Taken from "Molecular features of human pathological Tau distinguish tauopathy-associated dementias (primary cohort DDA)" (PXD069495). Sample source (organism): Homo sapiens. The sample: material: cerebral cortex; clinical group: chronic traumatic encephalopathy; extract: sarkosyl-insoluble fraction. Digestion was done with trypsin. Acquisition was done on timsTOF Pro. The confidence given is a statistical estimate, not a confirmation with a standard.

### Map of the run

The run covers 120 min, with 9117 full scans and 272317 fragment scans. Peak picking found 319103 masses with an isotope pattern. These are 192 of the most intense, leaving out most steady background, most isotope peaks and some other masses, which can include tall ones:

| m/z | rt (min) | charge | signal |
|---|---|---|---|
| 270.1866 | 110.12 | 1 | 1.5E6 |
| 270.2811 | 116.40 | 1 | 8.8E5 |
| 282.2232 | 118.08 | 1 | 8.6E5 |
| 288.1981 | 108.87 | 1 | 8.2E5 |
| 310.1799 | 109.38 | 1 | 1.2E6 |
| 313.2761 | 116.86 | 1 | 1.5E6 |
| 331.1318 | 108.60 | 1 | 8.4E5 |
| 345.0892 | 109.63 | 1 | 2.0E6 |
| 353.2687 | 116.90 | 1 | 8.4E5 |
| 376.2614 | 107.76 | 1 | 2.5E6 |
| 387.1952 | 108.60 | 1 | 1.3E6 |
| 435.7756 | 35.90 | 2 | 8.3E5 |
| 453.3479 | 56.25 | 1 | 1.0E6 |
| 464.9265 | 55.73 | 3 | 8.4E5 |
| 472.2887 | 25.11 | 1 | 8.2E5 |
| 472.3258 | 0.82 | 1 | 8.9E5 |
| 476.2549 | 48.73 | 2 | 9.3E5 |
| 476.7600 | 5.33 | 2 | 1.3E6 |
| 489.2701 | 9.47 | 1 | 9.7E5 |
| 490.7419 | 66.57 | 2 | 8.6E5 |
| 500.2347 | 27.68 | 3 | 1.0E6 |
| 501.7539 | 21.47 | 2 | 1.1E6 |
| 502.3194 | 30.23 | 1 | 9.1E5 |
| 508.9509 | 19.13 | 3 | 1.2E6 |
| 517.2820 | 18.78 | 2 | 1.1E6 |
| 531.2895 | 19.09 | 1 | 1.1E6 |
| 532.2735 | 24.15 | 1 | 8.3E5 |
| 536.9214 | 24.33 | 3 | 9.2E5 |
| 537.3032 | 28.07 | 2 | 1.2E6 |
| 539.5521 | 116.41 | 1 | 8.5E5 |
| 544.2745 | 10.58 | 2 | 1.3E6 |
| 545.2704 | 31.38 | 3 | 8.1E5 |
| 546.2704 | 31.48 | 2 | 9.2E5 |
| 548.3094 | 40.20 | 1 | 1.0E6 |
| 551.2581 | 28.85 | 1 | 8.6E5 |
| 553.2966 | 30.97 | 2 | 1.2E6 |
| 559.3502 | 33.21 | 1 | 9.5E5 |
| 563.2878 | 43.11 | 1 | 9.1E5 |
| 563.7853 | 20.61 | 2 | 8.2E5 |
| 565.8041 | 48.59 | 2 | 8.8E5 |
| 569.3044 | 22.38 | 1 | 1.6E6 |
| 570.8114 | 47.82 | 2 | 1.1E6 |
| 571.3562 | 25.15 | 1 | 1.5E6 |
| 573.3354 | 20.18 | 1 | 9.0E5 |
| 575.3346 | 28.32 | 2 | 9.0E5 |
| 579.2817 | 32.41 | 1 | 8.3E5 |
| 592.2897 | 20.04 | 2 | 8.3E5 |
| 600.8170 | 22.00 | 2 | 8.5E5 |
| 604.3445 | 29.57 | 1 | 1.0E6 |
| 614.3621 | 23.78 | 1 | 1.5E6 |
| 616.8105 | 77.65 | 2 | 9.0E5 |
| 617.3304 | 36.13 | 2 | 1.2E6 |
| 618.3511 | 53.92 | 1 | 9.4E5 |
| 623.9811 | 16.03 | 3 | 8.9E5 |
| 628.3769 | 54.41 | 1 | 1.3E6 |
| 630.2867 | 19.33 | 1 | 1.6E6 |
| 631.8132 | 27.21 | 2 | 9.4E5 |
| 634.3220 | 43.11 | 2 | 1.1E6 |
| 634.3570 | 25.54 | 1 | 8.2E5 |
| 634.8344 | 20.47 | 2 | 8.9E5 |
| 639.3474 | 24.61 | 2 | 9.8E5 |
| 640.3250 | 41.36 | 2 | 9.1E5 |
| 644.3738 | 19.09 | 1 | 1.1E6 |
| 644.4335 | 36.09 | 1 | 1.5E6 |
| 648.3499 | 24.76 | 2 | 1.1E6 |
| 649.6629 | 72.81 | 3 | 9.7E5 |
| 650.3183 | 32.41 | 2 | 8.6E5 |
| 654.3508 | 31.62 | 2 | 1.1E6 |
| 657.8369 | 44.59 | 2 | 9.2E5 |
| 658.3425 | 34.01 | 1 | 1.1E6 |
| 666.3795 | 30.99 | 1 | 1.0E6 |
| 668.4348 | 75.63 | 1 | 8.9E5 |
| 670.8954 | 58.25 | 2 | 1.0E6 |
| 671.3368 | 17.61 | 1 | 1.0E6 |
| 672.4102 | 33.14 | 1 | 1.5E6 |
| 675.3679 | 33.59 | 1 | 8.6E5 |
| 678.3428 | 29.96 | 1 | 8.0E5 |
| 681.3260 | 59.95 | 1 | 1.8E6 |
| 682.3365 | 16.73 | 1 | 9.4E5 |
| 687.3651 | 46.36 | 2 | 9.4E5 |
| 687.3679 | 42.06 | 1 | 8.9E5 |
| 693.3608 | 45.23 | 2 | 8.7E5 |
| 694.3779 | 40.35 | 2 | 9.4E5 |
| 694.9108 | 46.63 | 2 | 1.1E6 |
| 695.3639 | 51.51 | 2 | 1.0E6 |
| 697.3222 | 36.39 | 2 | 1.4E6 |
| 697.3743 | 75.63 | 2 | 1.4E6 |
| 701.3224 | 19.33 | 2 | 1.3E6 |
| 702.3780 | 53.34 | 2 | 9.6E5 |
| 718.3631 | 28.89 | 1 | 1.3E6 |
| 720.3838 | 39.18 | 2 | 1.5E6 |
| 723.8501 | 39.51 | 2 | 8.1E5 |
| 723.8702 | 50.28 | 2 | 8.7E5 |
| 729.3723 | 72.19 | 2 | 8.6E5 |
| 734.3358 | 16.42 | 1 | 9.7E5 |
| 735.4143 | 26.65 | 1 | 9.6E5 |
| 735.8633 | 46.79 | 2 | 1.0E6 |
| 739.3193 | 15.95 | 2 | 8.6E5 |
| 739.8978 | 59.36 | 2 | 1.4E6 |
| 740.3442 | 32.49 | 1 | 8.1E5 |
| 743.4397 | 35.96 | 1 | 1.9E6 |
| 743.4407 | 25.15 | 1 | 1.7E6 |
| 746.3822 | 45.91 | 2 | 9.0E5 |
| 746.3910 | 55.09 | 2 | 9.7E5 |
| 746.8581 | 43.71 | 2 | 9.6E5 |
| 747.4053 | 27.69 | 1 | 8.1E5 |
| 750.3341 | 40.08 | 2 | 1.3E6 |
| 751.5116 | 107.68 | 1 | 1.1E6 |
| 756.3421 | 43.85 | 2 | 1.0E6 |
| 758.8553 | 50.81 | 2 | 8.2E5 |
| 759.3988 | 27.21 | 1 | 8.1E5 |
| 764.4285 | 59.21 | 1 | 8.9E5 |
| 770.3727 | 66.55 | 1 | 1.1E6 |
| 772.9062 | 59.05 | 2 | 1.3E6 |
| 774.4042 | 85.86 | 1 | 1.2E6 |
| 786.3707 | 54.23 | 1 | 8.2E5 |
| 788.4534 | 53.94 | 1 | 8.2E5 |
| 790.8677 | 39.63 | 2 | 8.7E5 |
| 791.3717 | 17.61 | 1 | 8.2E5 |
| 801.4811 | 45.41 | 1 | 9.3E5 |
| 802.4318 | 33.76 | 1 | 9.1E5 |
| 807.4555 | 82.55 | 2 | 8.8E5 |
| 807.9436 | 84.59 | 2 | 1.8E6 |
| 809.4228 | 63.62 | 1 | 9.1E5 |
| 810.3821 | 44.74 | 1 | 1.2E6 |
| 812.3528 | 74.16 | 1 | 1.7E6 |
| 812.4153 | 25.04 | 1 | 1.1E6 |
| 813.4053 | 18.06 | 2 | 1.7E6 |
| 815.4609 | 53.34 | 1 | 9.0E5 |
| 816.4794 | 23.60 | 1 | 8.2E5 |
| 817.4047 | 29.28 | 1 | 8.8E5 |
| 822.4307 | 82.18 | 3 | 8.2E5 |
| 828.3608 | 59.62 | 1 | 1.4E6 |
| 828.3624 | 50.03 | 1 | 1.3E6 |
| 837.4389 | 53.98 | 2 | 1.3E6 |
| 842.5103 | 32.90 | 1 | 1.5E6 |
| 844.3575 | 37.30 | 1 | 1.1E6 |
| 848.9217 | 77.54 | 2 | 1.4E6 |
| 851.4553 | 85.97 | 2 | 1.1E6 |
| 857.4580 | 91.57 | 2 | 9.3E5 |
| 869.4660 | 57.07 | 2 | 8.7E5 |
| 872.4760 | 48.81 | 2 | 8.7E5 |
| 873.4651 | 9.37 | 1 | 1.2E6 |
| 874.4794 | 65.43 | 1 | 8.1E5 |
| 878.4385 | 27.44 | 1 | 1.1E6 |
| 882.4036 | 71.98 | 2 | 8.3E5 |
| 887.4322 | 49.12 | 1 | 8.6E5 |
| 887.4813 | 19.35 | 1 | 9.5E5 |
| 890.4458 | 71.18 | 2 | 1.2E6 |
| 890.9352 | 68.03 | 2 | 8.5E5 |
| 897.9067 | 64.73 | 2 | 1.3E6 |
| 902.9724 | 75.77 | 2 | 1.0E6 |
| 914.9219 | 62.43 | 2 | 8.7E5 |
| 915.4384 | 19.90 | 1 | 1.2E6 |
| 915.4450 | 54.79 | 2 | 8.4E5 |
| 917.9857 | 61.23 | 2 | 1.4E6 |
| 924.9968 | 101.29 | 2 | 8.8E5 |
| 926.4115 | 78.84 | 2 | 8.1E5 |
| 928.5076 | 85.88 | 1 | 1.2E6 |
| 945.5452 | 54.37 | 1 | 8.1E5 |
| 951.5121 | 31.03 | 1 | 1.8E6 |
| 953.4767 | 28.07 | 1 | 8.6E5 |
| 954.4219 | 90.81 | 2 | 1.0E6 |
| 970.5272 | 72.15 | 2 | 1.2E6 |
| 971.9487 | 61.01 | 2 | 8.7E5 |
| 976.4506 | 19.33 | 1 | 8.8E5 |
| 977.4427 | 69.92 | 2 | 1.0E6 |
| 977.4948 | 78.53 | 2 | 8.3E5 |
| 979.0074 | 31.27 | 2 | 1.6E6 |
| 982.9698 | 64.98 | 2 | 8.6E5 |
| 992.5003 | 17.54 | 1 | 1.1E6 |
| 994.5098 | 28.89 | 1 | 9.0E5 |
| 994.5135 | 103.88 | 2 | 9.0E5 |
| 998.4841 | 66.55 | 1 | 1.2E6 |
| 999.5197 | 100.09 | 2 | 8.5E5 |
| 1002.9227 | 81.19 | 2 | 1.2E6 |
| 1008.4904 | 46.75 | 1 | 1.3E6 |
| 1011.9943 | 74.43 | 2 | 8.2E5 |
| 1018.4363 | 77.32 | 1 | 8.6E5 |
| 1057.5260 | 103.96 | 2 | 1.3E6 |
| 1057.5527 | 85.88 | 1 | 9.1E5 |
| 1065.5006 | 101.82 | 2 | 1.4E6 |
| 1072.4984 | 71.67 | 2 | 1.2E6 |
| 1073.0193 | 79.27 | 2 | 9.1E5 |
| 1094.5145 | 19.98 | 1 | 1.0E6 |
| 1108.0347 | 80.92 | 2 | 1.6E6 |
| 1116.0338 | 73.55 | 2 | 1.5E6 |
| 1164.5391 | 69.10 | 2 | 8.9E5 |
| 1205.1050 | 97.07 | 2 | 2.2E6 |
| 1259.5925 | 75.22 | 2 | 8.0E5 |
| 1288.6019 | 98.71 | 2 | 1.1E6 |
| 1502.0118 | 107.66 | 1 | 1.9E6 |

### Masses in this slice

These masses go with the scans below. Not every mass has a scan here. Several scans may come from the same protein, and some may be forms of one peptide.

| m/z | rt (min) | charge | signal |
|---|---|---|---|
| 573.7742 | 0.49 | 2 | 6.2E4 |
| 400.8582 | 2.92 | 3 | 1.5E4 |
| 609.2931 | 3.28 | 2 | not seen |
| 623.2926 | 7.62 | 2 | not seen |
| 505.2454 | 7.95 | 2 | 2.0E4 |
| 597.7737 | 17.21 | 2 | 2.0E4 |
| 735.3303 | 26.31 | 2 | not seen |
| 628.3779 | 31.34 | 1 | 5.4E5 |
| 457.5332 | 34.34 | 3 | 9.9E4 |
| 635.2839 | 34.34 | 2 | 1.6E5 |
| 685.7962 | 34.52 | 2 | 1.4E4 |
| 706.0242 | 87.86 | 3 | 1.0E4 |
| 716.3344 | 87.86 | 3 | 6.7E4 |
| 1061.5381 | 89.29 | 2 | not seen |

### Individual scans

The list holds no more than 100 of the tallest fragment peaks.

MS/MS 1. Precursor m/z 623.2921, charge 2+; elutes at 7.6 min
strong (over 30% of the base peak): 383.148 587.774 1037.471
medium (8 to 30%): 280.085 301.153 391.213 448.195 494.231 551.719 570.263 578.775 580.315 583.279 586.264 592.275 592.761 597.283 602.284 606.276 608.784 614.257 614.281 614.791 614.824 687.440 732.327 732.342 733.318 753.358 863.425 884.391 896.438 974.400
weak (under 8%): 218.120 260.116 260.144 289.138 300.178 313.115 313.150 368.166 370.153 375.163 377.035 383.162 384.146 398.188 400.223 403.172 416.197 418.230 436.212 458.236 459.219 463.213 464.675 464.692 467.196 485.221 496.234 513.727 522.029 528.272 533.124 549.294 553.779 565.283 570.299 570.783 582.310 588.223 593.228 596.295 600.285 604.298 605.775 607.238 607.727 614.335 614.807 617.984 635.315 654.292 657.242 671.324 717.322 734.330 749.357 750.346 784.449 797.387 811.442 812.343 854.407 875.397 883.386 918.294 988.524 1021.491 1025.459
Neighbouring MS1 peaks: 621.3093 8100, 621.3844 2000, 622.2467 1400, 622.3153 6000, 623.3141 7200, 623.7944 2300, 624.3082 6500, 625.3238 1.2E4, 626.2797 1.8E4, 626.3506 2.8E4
Ion assignments: 494.231 y4 | 750.346 y6 +QQ | 863.425 y7 +I | 1037.471 y8 +C(+71.04) | 587.774 y9++ +H | 383.148 b3 +AHC(+71.04) | 496.234 b4 +I | 883.386 b7 +QQM | 732.342 y6-H2O | 733.318 y6-NH3 | 578.775 y9-H2O++ | 606.276 b5-H2O | 734.330 b6-H2O | 368.166 b6-NH3++ | 614.281 parent-H2O++ | 416.197 int(C(+71.04)IQ)
Candidate peptides:
1. AHC(+71.04)IQQMTS(+27.99)K | weak
2. AHC(+71.04)IQQMT(+27.99)SK | very weak

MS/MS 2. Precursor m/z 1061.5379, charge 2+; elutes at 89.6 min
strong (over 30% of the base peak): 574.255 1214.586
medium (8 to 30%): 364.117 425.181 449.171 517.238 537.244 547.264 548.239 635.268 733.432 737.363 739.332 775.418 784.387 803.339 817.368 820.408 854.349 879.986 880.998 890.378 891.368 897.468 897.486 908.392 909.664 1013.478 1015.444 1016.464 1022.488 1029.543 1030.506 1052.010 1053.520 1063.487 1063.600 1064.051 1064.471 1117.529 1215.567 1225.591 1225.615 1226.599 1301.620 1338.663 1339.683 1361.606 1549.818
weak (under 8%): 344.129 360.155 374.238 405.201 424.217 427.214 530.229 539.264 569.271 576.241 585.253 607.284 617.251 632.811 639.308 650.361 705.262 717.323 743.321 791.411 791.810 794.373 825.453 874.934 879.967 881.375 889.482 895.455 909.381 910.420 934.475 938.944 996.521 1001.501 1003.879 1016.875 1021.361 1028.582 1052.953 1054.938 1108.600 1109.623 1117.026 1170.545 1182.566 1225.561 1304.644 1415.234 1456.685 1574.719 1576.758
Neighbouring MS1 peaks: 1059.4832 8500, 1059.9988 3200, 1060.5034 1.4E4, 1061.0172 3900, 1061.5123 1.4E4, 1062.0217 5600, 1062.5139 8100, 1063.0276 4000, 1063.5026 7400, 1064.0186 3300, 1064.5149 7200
Ion assignments: 405.201 y3 +T(+27.99)EK | 817.368 y7 | 1015.444 y9 +PT | 1225.591 y11 +PL | 1338.663 y12 +L | 879.986 y16++ | 364.117 b3 +M(+15.99)ES | 574.255 b5 +PI | 784.387 b7 +PI | 897.468 b8 +L
Candidate peptides:
1. M(+15.99)ESPIPILPLPTPDAET(+27.99)EK | very weak
2. M(+15.99)ESPIPILPLPTPDAETEK(+27.99) | very weak

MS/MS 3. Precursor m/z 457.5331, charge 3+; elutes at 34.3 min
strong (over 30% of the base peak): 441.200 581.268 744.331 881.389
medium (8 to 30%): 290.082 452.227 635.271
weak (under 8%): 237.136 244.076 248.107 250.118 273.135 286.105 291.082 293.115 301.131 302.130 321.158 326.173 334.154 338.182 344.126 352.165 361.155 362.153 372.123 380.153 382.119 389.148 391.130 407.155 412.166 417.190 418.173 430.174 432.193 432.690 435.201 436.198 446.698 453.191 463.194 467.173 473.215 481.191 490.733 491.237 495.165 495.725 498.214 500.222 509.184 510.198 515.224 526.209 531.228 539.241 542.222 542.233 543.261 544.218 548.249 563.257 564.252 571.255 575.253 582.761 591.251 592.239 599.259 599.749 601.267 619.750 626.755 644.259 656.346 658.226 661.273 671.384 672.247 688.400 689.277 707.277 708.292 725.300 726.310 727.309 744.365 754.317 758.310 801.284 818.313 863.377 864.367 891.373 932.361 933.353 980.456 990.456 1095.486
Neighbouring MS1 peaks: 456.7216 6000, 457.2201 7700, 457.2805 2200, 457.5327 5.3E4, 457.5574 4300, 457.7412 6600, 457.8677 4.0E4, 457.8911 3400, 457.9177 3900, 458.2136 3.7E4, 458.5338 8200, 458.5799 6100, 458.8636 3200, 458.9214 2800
Ion assignments: 338.182 y2 +YR | 452.227 y3 +N | 581.268 y4 +E | 744.331 y5 +Y | 881.389 y6 +H | 441.200 y6++ | 980.456 y7 +V | 490.733 y7++ | 1095.486 y8 +D | 548.249 y8++ | 635.271 y9++ +C(+71.04) | 391.130 b3 +TC(+71.04)D | 321.158 y2-NH3 | 435.201 y3-NH3 | 563.257 y4-H2O | 727.309 y5-NH3 | 863.377 y6-H2O | 864.367 y6-NH3 | 432.193 y6-H2O++ | 432.690 y6-NH3++ | 539.241 y8-H2O++ | 626.755 y9-NH3++ | 248.107 a2 | 237.136 int(VH) | 273.135 int(HY-CO) | 290.082 int(C(+71.04)D) | 293.115 int(YE) | 301.131 int(HY) | 389.148 int(C(+71.04)DV) | 407.155 int(YEN) | 430.174 int(HYE) | 515.224 int(DVHY) | 526.209 int(C(+71.04)DVH) | 544.218 int(HYEN) | 491.237 y7++ isotope
Candidate peptides:
1. TC(+71.04)DVHYENYR | very strong

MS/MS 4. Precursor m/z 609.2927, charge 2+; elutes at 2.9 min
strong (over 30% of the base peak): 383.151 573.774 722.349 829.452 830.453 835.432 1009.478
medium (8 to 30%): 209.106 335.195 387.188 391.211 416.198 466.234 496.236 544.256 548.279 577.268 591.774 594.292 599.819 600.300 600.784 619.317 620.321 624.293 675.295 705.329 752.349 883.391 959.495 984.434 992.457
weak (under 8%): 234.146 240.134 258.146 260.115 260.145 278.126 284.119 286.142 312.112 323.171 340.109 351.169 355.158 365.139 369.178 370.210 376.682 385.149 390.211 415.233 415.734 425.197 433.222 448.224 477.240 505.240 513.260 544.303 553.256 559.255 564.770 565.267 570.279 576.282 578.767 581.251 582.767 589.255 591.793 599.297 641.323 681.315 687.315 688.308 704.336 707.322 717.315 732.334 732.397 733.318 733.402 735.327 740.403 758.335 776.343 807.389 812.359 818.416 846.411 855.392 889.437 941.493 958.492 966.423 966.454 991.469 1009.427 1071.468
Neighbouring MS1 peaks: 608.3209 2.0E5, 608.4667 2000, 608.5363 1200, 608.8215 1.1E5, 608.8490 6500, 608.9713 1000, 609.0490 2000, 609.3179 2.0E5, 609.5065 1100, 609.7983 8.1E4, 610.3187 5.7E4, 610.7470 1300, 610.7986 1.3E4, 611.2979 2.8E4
Ion assignments: 234.146 y2 +SK | 335.195 y3 +T | 466.234 y4 +M | 594.292 y5 +Q | 722.349 y6 +Q | 835.432 y7 +I | 1009.478 y8 +C(+71.04) | 505.240 y8++ | 573.774 y9++ +H | 209.106 b2 +AH | 383.151 b3 +C(+71.04) | 496.236 b4 +I | 624.293 b5 +Q | 752.349 b6 +Q | 376.682 b6++ | 883.391 b7 +M | 984.434 b8 +T | 1071.468 b9 +S | 448.224 y4-H2O | 576.282 y5-H2O | 577.268 y5-NH3 | 704.336 y6-H2O | 705.329 y6-NH3 | 818.416 y7-NH3 | 991.469 y8-H2O | 992.457 y8-NH3 | 564.770 y9-H2O++ | 565.267 y9-NH3++ | 365.139 b3-H2O | 735.327 b6-NH3 | 966.423 b8-H2O | 355.158 a3 | 855.392 a7 | 600.784 parent-NH3++ | 284.119 int(HC(+71.04)-CO) | 312.112 int(HC(+71.04)) | 370.210 int(IQQ) | 416.198 int(C(+71.04)IQ) | 425.197 int(HC(+71.04)I) | 544.256 int(C(+71.04)IQQ) | 553.256 int(HC(+71.04)IQ)
Candidate peptides:
1. AHC(+71.04)IQQMTSK | very strong
Likely interfering peptide: EKEPIAASTNR (2+), giving 258.146 b2 | 387.188 b3 | 390.211 y3 | 477.240 y4 | 548.279 y5 | 619.317 y6 | 732.397 y7 | 829.452 y8 | 958.492 y9

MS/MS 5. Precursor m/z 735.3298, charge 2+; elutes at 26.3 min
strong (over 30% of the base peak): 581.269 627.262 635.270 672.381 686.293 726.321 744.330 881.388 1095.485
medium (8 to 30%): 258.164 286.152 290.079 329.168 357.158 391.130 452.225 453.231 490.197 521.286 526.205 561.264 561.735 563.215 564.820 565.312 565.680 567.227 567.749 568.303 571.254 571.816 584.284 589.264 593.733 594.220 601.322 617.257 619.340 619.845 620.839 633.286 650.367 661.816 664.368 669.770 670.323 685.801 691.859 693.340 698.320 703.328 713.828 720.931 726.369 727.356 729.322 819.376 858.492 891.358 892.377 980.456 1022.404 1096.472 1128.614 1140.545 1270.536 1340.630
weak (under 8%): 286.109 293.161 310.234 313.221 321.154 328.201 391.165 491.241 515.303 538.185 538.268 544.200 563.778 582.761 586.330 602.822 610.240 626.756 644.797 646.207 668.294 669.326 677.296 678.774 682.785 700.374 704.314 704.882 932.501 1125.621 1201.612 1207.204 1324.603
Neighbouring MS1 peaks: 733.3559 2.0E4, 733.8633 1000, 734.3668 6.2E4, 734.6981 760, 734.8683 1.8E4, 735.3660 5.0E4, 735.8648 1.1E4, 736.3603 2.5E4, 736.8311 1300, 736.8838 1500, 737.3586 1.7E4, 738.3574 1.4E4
Relative to scan 3, this peptide measures about 99.07 Da heavier. Shared peaks include that scan's y3, y4, y5, y6, y7, y8 and y9++. Moved by the same mass: that scan's b3 to 490.197 (b4 here).
Ion assignments: 452.225 y3 +NYR | 581.269 y4 +E | 744.330 y5 +Y | 881.388 y6 +H | 980.456 y7 +V | 1095.485 y8 +D | 635.270 y9++ +C(+71.04) | 490.197 b4 | 589.264 b5 +V | 726.321 b6 +H | 321.154 y2-NH3 | 626.756 y9-NH3++ | 357.158 b3-H2O | 571.254 b5-H2O | 391.130 int(TC(+71.04)D) | 526.205 int(C(+71.04)DVH)
Candidate peptides:
1. VTC(+71.04)DVHYENYR | very strong

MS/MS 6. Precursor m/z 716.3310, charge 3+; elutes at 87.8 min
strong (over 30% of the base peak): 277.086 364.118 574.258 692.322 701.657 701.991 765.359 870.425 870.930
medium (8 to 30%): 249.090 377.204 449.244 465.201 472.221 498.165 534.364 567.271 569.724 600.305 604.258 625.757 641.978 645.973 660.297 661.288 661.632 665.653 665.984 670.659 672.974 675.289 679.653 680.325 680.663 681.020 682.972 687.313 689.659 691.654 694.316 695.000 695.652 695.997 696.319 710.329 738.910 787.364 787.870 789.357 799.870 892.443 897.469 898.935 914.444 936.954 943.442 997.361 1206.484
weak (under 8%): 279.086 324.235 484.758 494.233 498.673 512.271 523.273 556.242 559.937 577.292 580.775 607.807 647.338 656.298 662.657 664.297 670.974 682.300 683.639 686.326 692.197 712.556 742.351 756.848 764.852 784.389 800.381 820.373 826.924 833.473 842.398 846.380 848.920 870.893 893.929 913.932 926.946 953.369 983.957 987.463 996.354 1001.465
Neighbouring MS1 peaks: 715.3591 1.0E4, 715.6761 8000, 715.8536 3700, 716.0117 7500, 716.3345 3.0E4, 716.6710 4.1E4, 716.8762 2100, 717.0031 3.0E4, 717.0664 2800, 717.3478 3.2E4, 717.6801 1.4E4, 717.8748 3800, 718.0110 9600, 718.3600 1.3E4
Ion assignments: -
Candidate peptides: no confident match

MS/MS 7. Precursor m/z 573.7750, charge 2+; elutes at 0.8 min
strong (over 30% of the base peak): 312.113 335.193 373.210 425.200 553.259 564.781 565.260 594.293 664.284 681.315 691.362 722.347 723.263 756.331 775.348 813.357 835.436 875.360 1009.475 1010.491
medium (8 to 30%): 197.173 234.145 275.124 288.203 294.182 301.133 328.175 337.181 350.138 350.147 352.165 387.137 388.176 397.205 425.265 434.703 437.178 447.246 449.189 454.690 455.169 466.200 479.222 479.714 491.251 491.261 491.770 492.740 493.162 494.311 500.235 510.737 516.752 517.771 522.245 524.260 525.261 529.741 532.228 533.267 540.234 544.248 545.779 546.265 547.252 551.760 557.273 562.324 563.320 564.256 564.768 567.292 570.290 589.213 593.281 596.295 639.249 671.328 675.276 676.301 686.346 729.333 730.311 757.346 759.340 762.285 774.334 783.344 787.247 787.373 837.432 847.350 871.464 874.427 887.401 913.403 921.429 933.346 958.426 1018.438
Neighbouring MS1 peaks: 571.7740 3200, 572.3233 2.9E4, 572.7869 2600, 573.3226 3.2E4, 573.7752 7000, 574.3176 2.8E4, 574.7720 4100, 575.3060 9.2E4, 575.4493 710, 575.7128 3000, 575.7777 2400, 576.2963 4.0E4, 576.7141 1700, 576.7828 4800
Against scan 4, this peptide measures about 71.04 Da lighter. Recurring here: that scan's y2, y3, y5, y6, y7 and y8. Moved by the same mass: that scan's b3 to 312.113 (b2 here), b4 to 425.200 (b3 here), b5 to 553.259 (b4 here), b6 to 681.315 (b5 here), b8 to 913.403 (b7 here).
Ion assignments: 234.145 y2 +SK | 335.193 y3 +T | 594.293 y5 +QM | 722.347 y6 +Q | 835.436 y7 +I | 1009.475 y8 +C(+71.04) | 312.113 b2 +HC(+71.04) | 425.200 b3 +I | 553.259 b4 +Q | 681.315 b5 +Q | 913.403 b7 +MT | 664.284 b5-NH3 | 397.205 a3 | 525.261 a4 | 564.768 parent-H2O++ | 565.260 parent-NH3++
Candidate peptides:
1. HC(+71.04)IQQMTSK | very strong

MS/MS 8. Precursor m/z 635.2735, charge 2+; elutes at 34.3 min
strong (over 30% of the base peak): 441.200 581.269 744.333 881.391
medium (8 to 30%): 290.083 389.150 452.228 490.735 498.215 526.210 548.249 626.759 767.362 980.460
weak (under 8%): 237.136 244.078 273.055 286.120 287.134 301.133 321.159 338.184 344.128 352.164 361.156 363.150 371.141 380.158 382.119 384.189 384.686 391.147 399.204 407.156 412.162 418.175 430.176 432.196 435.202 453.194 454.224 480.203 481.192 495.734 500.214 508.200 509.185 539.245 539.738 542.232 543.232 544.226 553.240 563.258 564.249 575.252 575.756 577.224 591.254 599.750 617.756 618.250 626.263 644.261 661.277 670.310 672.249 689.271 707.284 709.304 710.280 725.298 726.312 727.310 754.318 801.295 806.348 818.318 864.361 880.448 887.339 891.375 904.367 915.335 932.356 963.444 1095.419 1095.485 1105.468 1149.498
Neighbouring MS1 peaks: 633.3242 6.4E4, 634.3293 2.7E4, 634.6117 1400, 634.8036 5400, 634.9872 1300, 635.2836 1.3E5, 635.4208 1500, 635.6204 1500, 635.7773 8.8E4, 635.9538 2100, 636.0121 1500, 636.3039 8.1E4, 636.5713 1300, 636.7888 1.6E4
Compared with scan 3, the neutral mass is about 101.05 Da lighter. The two peak together, so the shorter may have broken off the longer in the ion source. Recurring here: that scan's y4, y5, y6, y6++, y7, y7++, y8 and y8++. Shifted by that mass: scan 3's b3 to 290.083 (b2 here).
Ion assignments: 338.184 y2 +YR | 452.228 y3 +N | 581.269 y4 +E | 744.333 y5 +Y | 881.391 y6 +H | 441.200 y6++ | 980.460 y7 +V | 490.735 y7++ | 1095.485 y8 +D | 548.249 y8++ | 290.083 b2 +C(+71.04)D | 389.150 b3 +V | 526.210 b4 +H | 689.271 b5 +Y | 818.318 b6 +E | 932.356 b7 +N | 1095.419 b8 +Y | 321.159 y2-NH3 | 435.202 y3-NH3 | 563.258 y4-H2O | 564.249 y4-NH3 | 727.310 y5-NH3 | 864.361 y6-NH3 | 432.196 y6-H2O++ | 963.444 y7-NH3 | 539.245 y8-H2O++ | 539.738 y8-NH3++ | 371.141 b3-H2O | 508.200 b4-H2O | 915.335 b7-NH3 | 361.156 a3 | 498.215 a4 | 661.277 a5 | 904.367 a7 | 626.263 parent-H2O++ | 626.759 parent-NH3++ | 237.136 int(VH) | 301.133 int(HY) | 352.164 int(DVH) | 407.156 int(YEN) | 412.162 int(HYE-H2O) | 430.176 int(HYE)
Candidate peptides:
1. C(+71.04)DVHYENYR | very strong

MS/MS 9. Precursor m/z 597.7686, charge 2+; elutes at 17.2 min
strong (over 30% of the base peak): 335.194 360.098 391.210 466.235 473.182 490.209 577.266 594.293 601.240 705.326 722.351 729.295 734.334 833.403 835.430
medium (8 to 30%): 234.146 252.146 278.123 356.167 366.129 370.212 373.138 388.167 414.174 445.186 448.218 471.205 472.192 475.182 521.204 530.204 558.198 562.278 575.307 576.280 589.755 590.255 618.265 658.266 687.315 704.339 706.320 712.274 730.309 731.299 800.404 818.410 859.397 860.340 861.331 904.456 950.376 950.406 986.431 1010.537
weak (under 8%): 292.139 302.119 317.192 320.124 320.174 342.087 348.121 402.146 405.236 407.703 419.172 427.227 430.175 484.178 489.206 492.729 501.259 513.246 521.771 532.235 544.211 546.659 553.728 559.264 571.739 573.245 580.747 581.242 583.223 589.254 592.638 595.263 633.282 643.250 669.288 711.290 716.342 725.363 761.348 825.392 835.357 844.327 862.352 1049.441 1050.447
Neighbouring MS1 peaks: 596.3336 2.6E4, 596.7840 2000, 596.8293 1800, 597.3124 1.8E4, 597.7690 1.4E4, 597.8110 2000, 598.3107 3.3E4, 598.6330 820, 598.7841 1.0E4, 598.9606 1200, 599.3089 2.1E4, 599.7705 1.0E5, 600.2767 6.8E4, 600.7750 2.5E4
Compared with scan 4, this peptide measures about 23.05 Da lighter. The peaks in common include that scan's y2, y3, y4, y5, y6 and y7. Shifted by that mass: that scan's b3 to 360.098, b4 to 473.182, b5 to 601.240, b6 to 729.295, b7 to 860.340.
Ion assignments: 234.146 y2 +SK | 335.194 y3 +T | 466.235 y4 +M | 594.293 y5 +Q | 722.351 y6 +Q | 835.430 y7 +I | 986.431 y8 +C(+47.98) | 360.098 b3 +AHC(+47.98) | 473.182 b4 +I | 601.240 b5 +Q | 729.295 b6 +Q | 860.340 b7 +M | 576.280 y5-H2O | 577.266 y5-NH3 | 704.339 y6-H2O | 705.326 y6-NH3 | 818.410 y7-NH3 | 342.087 b3-H2O | 711.290 b6-H2O | 712.274 b6-NH3 | 472.192 b8-H2O++ | 445.186 a4 | 573.245 a5 | 589.254 parent-NH3++ | 388.167 int(QQM) | 402.146 int(HC(+47.98)I) | 521.204 int(C(+47.98)IQQ) | 530.204 int(HC(+47.98)IQ)
Candidate peptides:
1. AHC(+47.98)IQQMTSK | strong

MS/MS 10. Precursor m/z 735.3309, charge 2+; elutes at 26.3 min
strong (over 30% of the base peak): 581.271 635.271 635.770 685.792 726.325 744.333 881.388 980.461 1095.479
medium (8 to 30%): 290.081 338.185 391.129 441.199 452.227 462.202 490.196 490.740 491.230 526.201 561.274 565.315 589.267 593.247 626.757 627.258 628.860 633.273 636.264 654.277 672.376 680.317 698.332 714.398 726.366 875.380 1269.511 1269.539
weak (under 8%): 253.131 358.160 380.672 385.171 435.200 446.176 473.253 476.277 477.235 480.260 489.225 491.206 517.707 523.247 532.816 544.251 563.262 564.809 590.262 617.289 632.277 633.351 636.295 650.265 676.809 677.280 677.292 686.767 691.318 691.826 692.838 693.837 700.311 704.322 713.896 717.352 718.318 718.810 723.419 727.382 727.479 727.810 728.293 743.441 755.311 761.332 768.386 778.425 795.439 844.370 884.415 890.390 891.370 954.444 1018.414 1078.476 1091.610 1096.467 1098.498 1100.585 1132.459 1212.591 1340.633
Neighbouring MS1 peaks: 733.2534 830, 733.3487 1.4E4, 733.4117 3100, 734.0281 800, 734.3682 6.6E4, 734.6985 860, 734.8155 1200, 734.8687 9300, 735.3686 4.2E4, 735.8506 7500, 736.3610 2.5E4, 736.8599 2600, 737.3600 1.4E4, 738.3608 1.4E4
The same precursor as scan 5 and at about the same time. Shared peaks include that scan's b6, y3, y4, y5, y6, y7, y8 and y9++.
Ion assignments: 338.185 y2 +YR | 452.227 y3 +N | 581.271 y4 +E | 744.333 y5 +Y | 881.388 y6 +H | 441.199 y6++ | 980.461 y7 +V | 490.740 y7++ | 1095.479 y8 +D | 1269.539 y9 +C(+71.04) | 635.271 y9++ | 685.792 y10++ +T | 490.196 b4 | 589.267 b5 +V | 726.325 b6 +H | 1018.414 b8 +YE | 1132.459 b9 +N | 435.200 y3-NH3 | 563.262 y4-H2O | 1078.476 y8-NH3 | 626.757 y9-NH3++ | 677.280 y10-NH3++ | 462.202 a4 | 561.274 a5 | 698.332 a6 | 290.081 int(C(+71.04)D) | 391.129 int(TC(+71.04)D) | 627.258 y9-NH3++ isotope | 635.770 y9++ isotope
Candidate peptides:
1. VTC(+71.04)DVHYENYR | very strong

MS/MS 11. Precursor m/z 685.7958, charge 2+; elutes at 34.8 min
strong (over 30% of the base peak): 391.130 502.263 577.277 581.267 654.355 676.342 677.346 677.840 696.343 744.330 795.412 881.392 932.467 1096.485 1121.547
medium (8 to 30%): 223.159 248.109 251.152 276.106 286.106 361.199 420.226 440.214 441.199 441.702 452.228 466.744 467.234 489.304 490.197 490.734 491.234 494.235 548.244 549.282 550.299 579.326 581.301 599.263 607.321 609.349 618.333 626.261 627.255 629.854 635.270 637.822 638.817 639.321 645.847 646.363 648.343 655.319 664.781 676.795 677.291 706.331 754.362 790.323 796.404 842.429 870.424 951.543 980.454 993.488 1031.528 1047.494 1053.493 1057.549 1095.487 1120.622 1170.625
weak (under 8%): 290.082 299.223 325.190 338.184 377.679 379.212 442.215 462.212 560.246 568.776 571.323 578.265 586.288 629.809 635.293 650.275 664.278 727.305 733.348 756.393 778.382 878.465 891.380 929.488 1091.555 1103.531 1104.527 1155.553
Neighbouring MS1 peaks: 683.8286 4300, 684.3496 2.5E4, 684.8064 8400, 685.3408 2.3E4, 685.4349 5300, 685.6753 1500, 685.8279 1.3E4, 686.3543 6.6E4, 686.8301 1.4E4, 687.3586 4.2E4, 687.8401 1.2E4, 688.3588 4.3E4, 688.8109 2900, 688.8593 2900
The same neutral mass as scan 3, at another charge and at about the same time. The peaks in common include that scan's y5, y6, y6++, y7, y7++, y8, y8++ and y9++.
Ion assignments: 338.184 y2 +YR | 452.228 y3 +N | 581.267 y4 +E | 744.330 y5 +Y | 881.392 y6 +H | 441.199 y6++ | 980.454 y7 +V | 490.734 y7++ | 1095.487 y8 +D | 548.244 y8++ | 635.270 y9++ +C(+71.04) | 276.106 b2 +TC(+71.04) | 391.130 b3 +D | 490.197 b4 +V | 627.255 b5 +H | 790.323 b6 +Y | 727.305 y5-NH3 | 626.261 y9-H2O++ | 248.109 a2 | 599.263 a5 | 676.795 parent-H2O++ | 677.291 parent-NH3++ | 491.234 y7++ isotope | 1096.485 y8 isotope
Candidate peptides:
1. TC(+71.04)DVHYENYR | very strong

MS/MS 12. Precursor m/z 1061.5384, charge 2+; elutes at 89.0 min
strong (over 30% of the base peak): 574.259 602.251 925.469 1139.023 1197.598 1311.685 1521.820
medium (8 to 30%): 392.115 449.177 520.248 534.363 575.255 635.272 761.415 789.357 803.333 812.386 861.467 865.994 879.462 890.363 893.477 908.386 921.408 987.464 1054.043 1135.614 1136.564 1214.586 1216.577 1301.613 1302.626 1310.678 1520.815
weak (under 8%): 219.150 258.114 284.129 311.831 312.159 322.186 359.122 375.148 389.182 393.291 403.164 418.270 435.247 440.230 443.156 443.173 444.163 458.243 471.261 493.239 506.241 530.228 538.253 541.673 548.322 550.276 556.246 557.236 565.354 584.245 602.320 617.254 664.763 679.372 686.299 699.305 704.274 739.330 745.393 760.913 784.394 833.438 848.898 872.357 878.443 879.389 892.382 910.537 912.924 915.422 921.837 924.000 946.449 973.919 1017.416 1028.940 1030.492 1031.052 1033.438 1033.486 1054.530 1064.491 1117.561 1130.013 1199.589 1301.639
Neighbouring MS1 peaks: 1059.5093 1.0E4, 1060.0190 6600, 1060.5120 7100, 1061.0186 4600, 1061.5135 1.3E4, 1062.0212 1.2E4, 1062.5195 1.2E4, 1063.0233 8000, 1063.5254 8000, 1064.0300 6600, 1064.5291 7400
Ion assignments: 506.241 y4 | 789.357 y7 +PDA | 987.464 y9 +PT | 1197.598 y11 +PL | 1310.678 y12 +L | 1520.815 y14 +PI | 760.913 y14++ | 865.994 y16++ +PI | 392.115 b3 +(+27.99)-M(+15.99)ES | 602.251 b5 +PI | 699.305 b6 +P | 812.386 b7 +I | 925.469 b8 +L | 1135.614 b10 +PL | 538.253 b5-CH4SO | 584.245 b5-H2O | 861.467 b8-CH4SO | 784.394 a7 | 534.363 int(PIPIL) | 1311.685 y12 isotope | 1521.820 y14 isotope
Candidate peptides:
1. (+27.99)-M(+15.99)ESPIPILPLPTPDAETEK | very weak

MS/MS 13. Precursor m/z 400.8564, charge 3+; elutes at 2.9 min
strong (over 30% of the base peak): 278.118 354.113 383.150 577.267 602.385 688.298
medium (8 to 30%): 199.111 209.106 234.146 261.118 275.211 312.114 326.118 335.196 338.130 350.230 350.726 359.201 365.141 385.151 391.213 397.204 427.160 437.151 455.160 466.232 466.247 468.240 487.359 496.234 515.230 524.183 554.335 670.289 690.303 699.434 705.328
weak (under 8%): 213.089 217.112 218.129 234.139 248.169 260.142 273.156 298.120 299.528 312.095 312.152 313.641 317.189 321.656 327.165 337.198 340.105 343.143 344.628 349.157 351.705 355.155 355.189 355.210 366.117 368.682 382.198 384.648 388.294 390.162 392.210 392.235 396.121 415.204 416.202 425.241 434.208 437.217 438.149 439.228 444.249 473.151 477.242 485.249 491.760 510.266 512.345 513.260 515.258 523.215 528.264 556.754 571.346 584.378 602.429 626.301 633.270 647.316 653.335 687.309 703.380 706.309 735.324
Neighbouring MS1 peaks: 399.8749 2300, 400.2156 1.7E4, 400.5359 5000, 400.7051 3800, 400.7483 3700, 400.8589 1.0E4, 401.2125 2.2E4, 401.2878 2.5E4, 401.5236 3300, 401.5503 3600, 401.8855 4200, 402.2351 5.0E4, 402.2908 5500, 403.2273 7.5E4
Relative to scan 4, this peptide measures about 17.02 Da lighter. The peaks in common include scan 4's b2, b3, b4, y2, y3 and y4. Moved by the same mass: that scan's b6 to 735.324, y5 to 577.267, y6 to 705.328.
Ion assignments: 234.146 y2 +SK | 335.196 y3 +T | 466.232 y4 +M | 577.267 y5 +Q(-17.03) | 705.328 y6 +Q | 209.106 b2 +AH | 383.150 b3 +C(+71.04) | 496.234 b4 +I | 735.324 b6 +QQ(-17.03) | 687.309 y6-H2O | 688.298 y6-NH3 | 556.754 y9-NH3++ | 365.141 b3-H2O | 355.155 a3 | 468.240 a4
Candidate peptides:
1. AHC(+71.04)IQQ(-17.03)MTSK | weak
2. AHC(+71.04)IQ(-17.03)QMTSK | very weak

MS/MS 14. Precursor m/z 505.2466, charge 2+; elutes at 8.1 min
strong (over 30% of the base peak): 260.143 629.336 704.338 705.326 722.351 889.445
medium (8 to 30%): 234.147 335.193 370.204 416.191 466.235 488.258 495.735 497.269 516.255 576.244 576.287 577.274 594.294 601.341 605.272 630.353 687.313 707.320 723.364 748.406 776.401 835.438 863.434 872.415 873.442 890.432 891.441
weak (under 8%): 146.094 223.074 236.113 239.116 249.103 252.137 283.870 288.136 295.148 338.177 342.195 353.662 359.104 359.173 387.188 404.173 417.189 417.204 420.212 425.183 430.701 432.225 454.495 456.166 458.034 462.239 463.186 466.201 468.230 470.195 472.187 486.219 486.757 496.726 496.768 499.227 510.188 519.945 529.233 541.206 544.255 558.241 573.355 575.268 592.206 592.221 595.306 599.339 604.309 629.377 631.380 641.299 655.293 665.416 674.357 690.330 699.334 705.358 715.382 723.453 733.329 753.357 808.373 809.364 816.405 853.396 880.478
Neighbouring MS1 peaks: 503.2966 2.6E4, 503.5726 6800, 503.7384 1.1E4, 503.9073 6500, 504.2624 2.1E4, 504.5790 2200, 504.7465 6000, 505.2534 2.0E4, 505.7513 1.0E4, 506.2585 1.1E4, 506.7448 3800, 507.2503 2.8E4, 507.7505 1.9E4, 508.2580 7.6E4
Compared with scan 7, the neutral mass is about 137.06 Da lighter. The peaks in common include that scan's y2, y3, y5, y6 and y7. Moved by the same mass: scan 7's b3 to 288.136 (b2 here), b4 to 416.191 (b3 here), b5 to 544.255 (b4 here).
Ion assignments: 234.147 y2 +SK | 335.193 y3 +T | 466.235 y4 +M | 594.294 y5 +Q | 722.351 y6 +Q | 835.438 y7 +I | 288.136 b2 +C(+71.04)I | 416.191 b3 +Q | 544.255 b4 +Q | 576.287 y5-H2O | 577.274 y5-NH3 | 704.338 y6-H2O | 705.326 y6-NH3 | 260.143 a2 | 496.726 parent-NH3++
Candidate peptides:
1. C(+71.04)IQQMTSK | very strong

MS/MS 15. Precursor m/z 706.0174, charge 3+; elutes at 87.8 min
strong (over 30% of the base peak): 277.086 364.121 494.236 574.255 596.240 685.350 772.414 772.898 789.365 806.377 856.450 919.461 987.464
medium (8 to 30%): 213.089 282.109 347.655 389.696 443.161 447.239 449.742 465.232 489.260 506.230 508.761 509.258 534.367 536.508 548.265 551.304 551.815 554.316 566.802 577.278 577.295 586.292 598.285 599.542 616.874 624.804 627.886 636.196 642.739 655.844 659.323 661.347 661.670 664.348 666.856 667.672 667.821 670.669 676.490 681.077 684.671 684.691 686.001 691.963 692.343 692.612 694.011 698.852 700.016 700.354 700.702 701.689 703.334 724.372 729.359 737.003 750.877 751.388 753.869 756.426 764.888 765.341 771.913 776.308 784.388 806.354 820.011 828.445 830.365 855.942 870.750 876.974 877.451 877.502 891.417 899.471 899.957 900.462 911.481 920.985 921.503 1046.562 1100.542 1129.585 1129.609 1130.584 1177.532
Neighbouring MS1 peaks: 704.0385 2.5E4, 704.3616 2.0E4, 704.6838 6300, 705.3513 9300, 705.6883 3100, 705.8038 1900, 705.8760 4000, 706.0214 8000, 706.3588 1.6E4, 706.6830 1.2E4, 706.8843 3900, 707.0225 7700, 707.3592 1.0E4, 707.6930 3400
Ion assignments: -
Candidate peptides: no confident match

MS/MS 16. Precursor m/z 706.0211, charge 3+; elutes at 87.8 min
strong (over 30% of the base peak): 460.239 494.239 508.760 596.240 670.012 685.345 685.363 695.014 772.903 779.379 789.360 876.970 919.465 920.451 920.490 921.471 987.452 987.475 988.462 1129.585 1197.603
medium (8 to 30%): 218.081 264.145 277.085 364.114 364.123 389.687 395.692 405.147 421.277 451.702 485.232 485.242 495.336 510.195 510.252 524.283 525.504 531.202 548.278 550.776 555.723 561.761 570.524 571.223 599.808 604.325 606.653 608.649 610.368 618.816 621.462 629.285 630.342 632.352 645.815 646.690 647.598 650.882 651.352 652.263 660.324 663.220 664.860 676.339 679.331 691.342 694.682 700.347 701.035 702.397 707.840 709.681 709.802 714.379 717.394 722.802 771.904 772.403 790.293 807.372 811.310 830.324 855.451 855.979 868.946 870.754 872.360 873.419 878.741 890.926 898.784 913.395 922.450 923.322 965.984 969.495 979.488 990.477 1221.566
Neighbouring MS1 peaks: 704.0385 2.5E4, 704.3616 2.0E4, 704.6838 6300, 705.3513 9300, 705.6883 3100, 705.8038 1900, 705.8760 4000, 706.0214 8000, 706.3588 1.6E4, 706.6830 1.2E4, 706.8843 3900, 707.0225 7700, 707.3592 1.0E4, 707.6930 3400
Ion assignments: -
Candidate peptides: unassigned

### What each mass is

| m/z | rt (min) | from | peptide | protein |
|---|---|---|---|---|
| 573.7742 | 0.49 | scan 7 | HC(+71.04)IQQMTSK | SEPTIN5 |
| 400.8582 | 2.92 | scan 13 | AHC(+71.04)IQQ(-17.03)MTSK (uncertain) | SEPTIN5, if the peptide is right |
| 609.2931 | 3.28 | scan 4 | AHC(+71.04)IQQMTSK | SEPTIN5 |
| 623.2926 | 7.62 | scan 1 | AHC(+71.04)IQQMTS(+27.99)K (site uncertain) | SEPTIN5 |
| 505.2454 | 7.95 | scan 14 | C(+71.04)IQQMTSK | SEPTIN5 |
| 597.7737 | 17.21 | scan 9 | AHC(+47.98)IQQMTSK | SEPTIN5 |
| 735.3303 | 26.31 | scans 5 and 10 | VTC(+71.04)DVHYENYR | SEPTIN5 |
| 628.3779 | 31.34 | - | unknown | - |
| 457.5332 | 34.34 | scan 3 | TC(+71.04)DVHYENYR | SEPTIN5 |
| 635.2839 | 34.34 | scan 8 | C(+71.04)DVHYENYR | SEPTIN5 |
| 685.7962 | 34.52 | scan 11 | TC(+71.04)DVHYENYR | SEPTIN5 |
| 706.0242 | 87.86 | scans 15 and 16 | unknown | - |
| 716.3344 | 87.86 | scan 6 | unknown | - |
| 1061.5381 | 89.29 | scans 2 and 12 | (+27.99)-M(+15.99)ESPIPILPLPTPDAETEK (only a guess) | SEPTIN5, if the peptide is right |

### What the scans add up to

- Scans 1, 3, 4, 5, 7, 8, 9, 10, 11 and 14: 6 peptides of Septin-5 (SEPTIN5, Q99719). These scans cover residues 298-318 of its 369 residues. Scans 2, 12 and 13 may belong here too.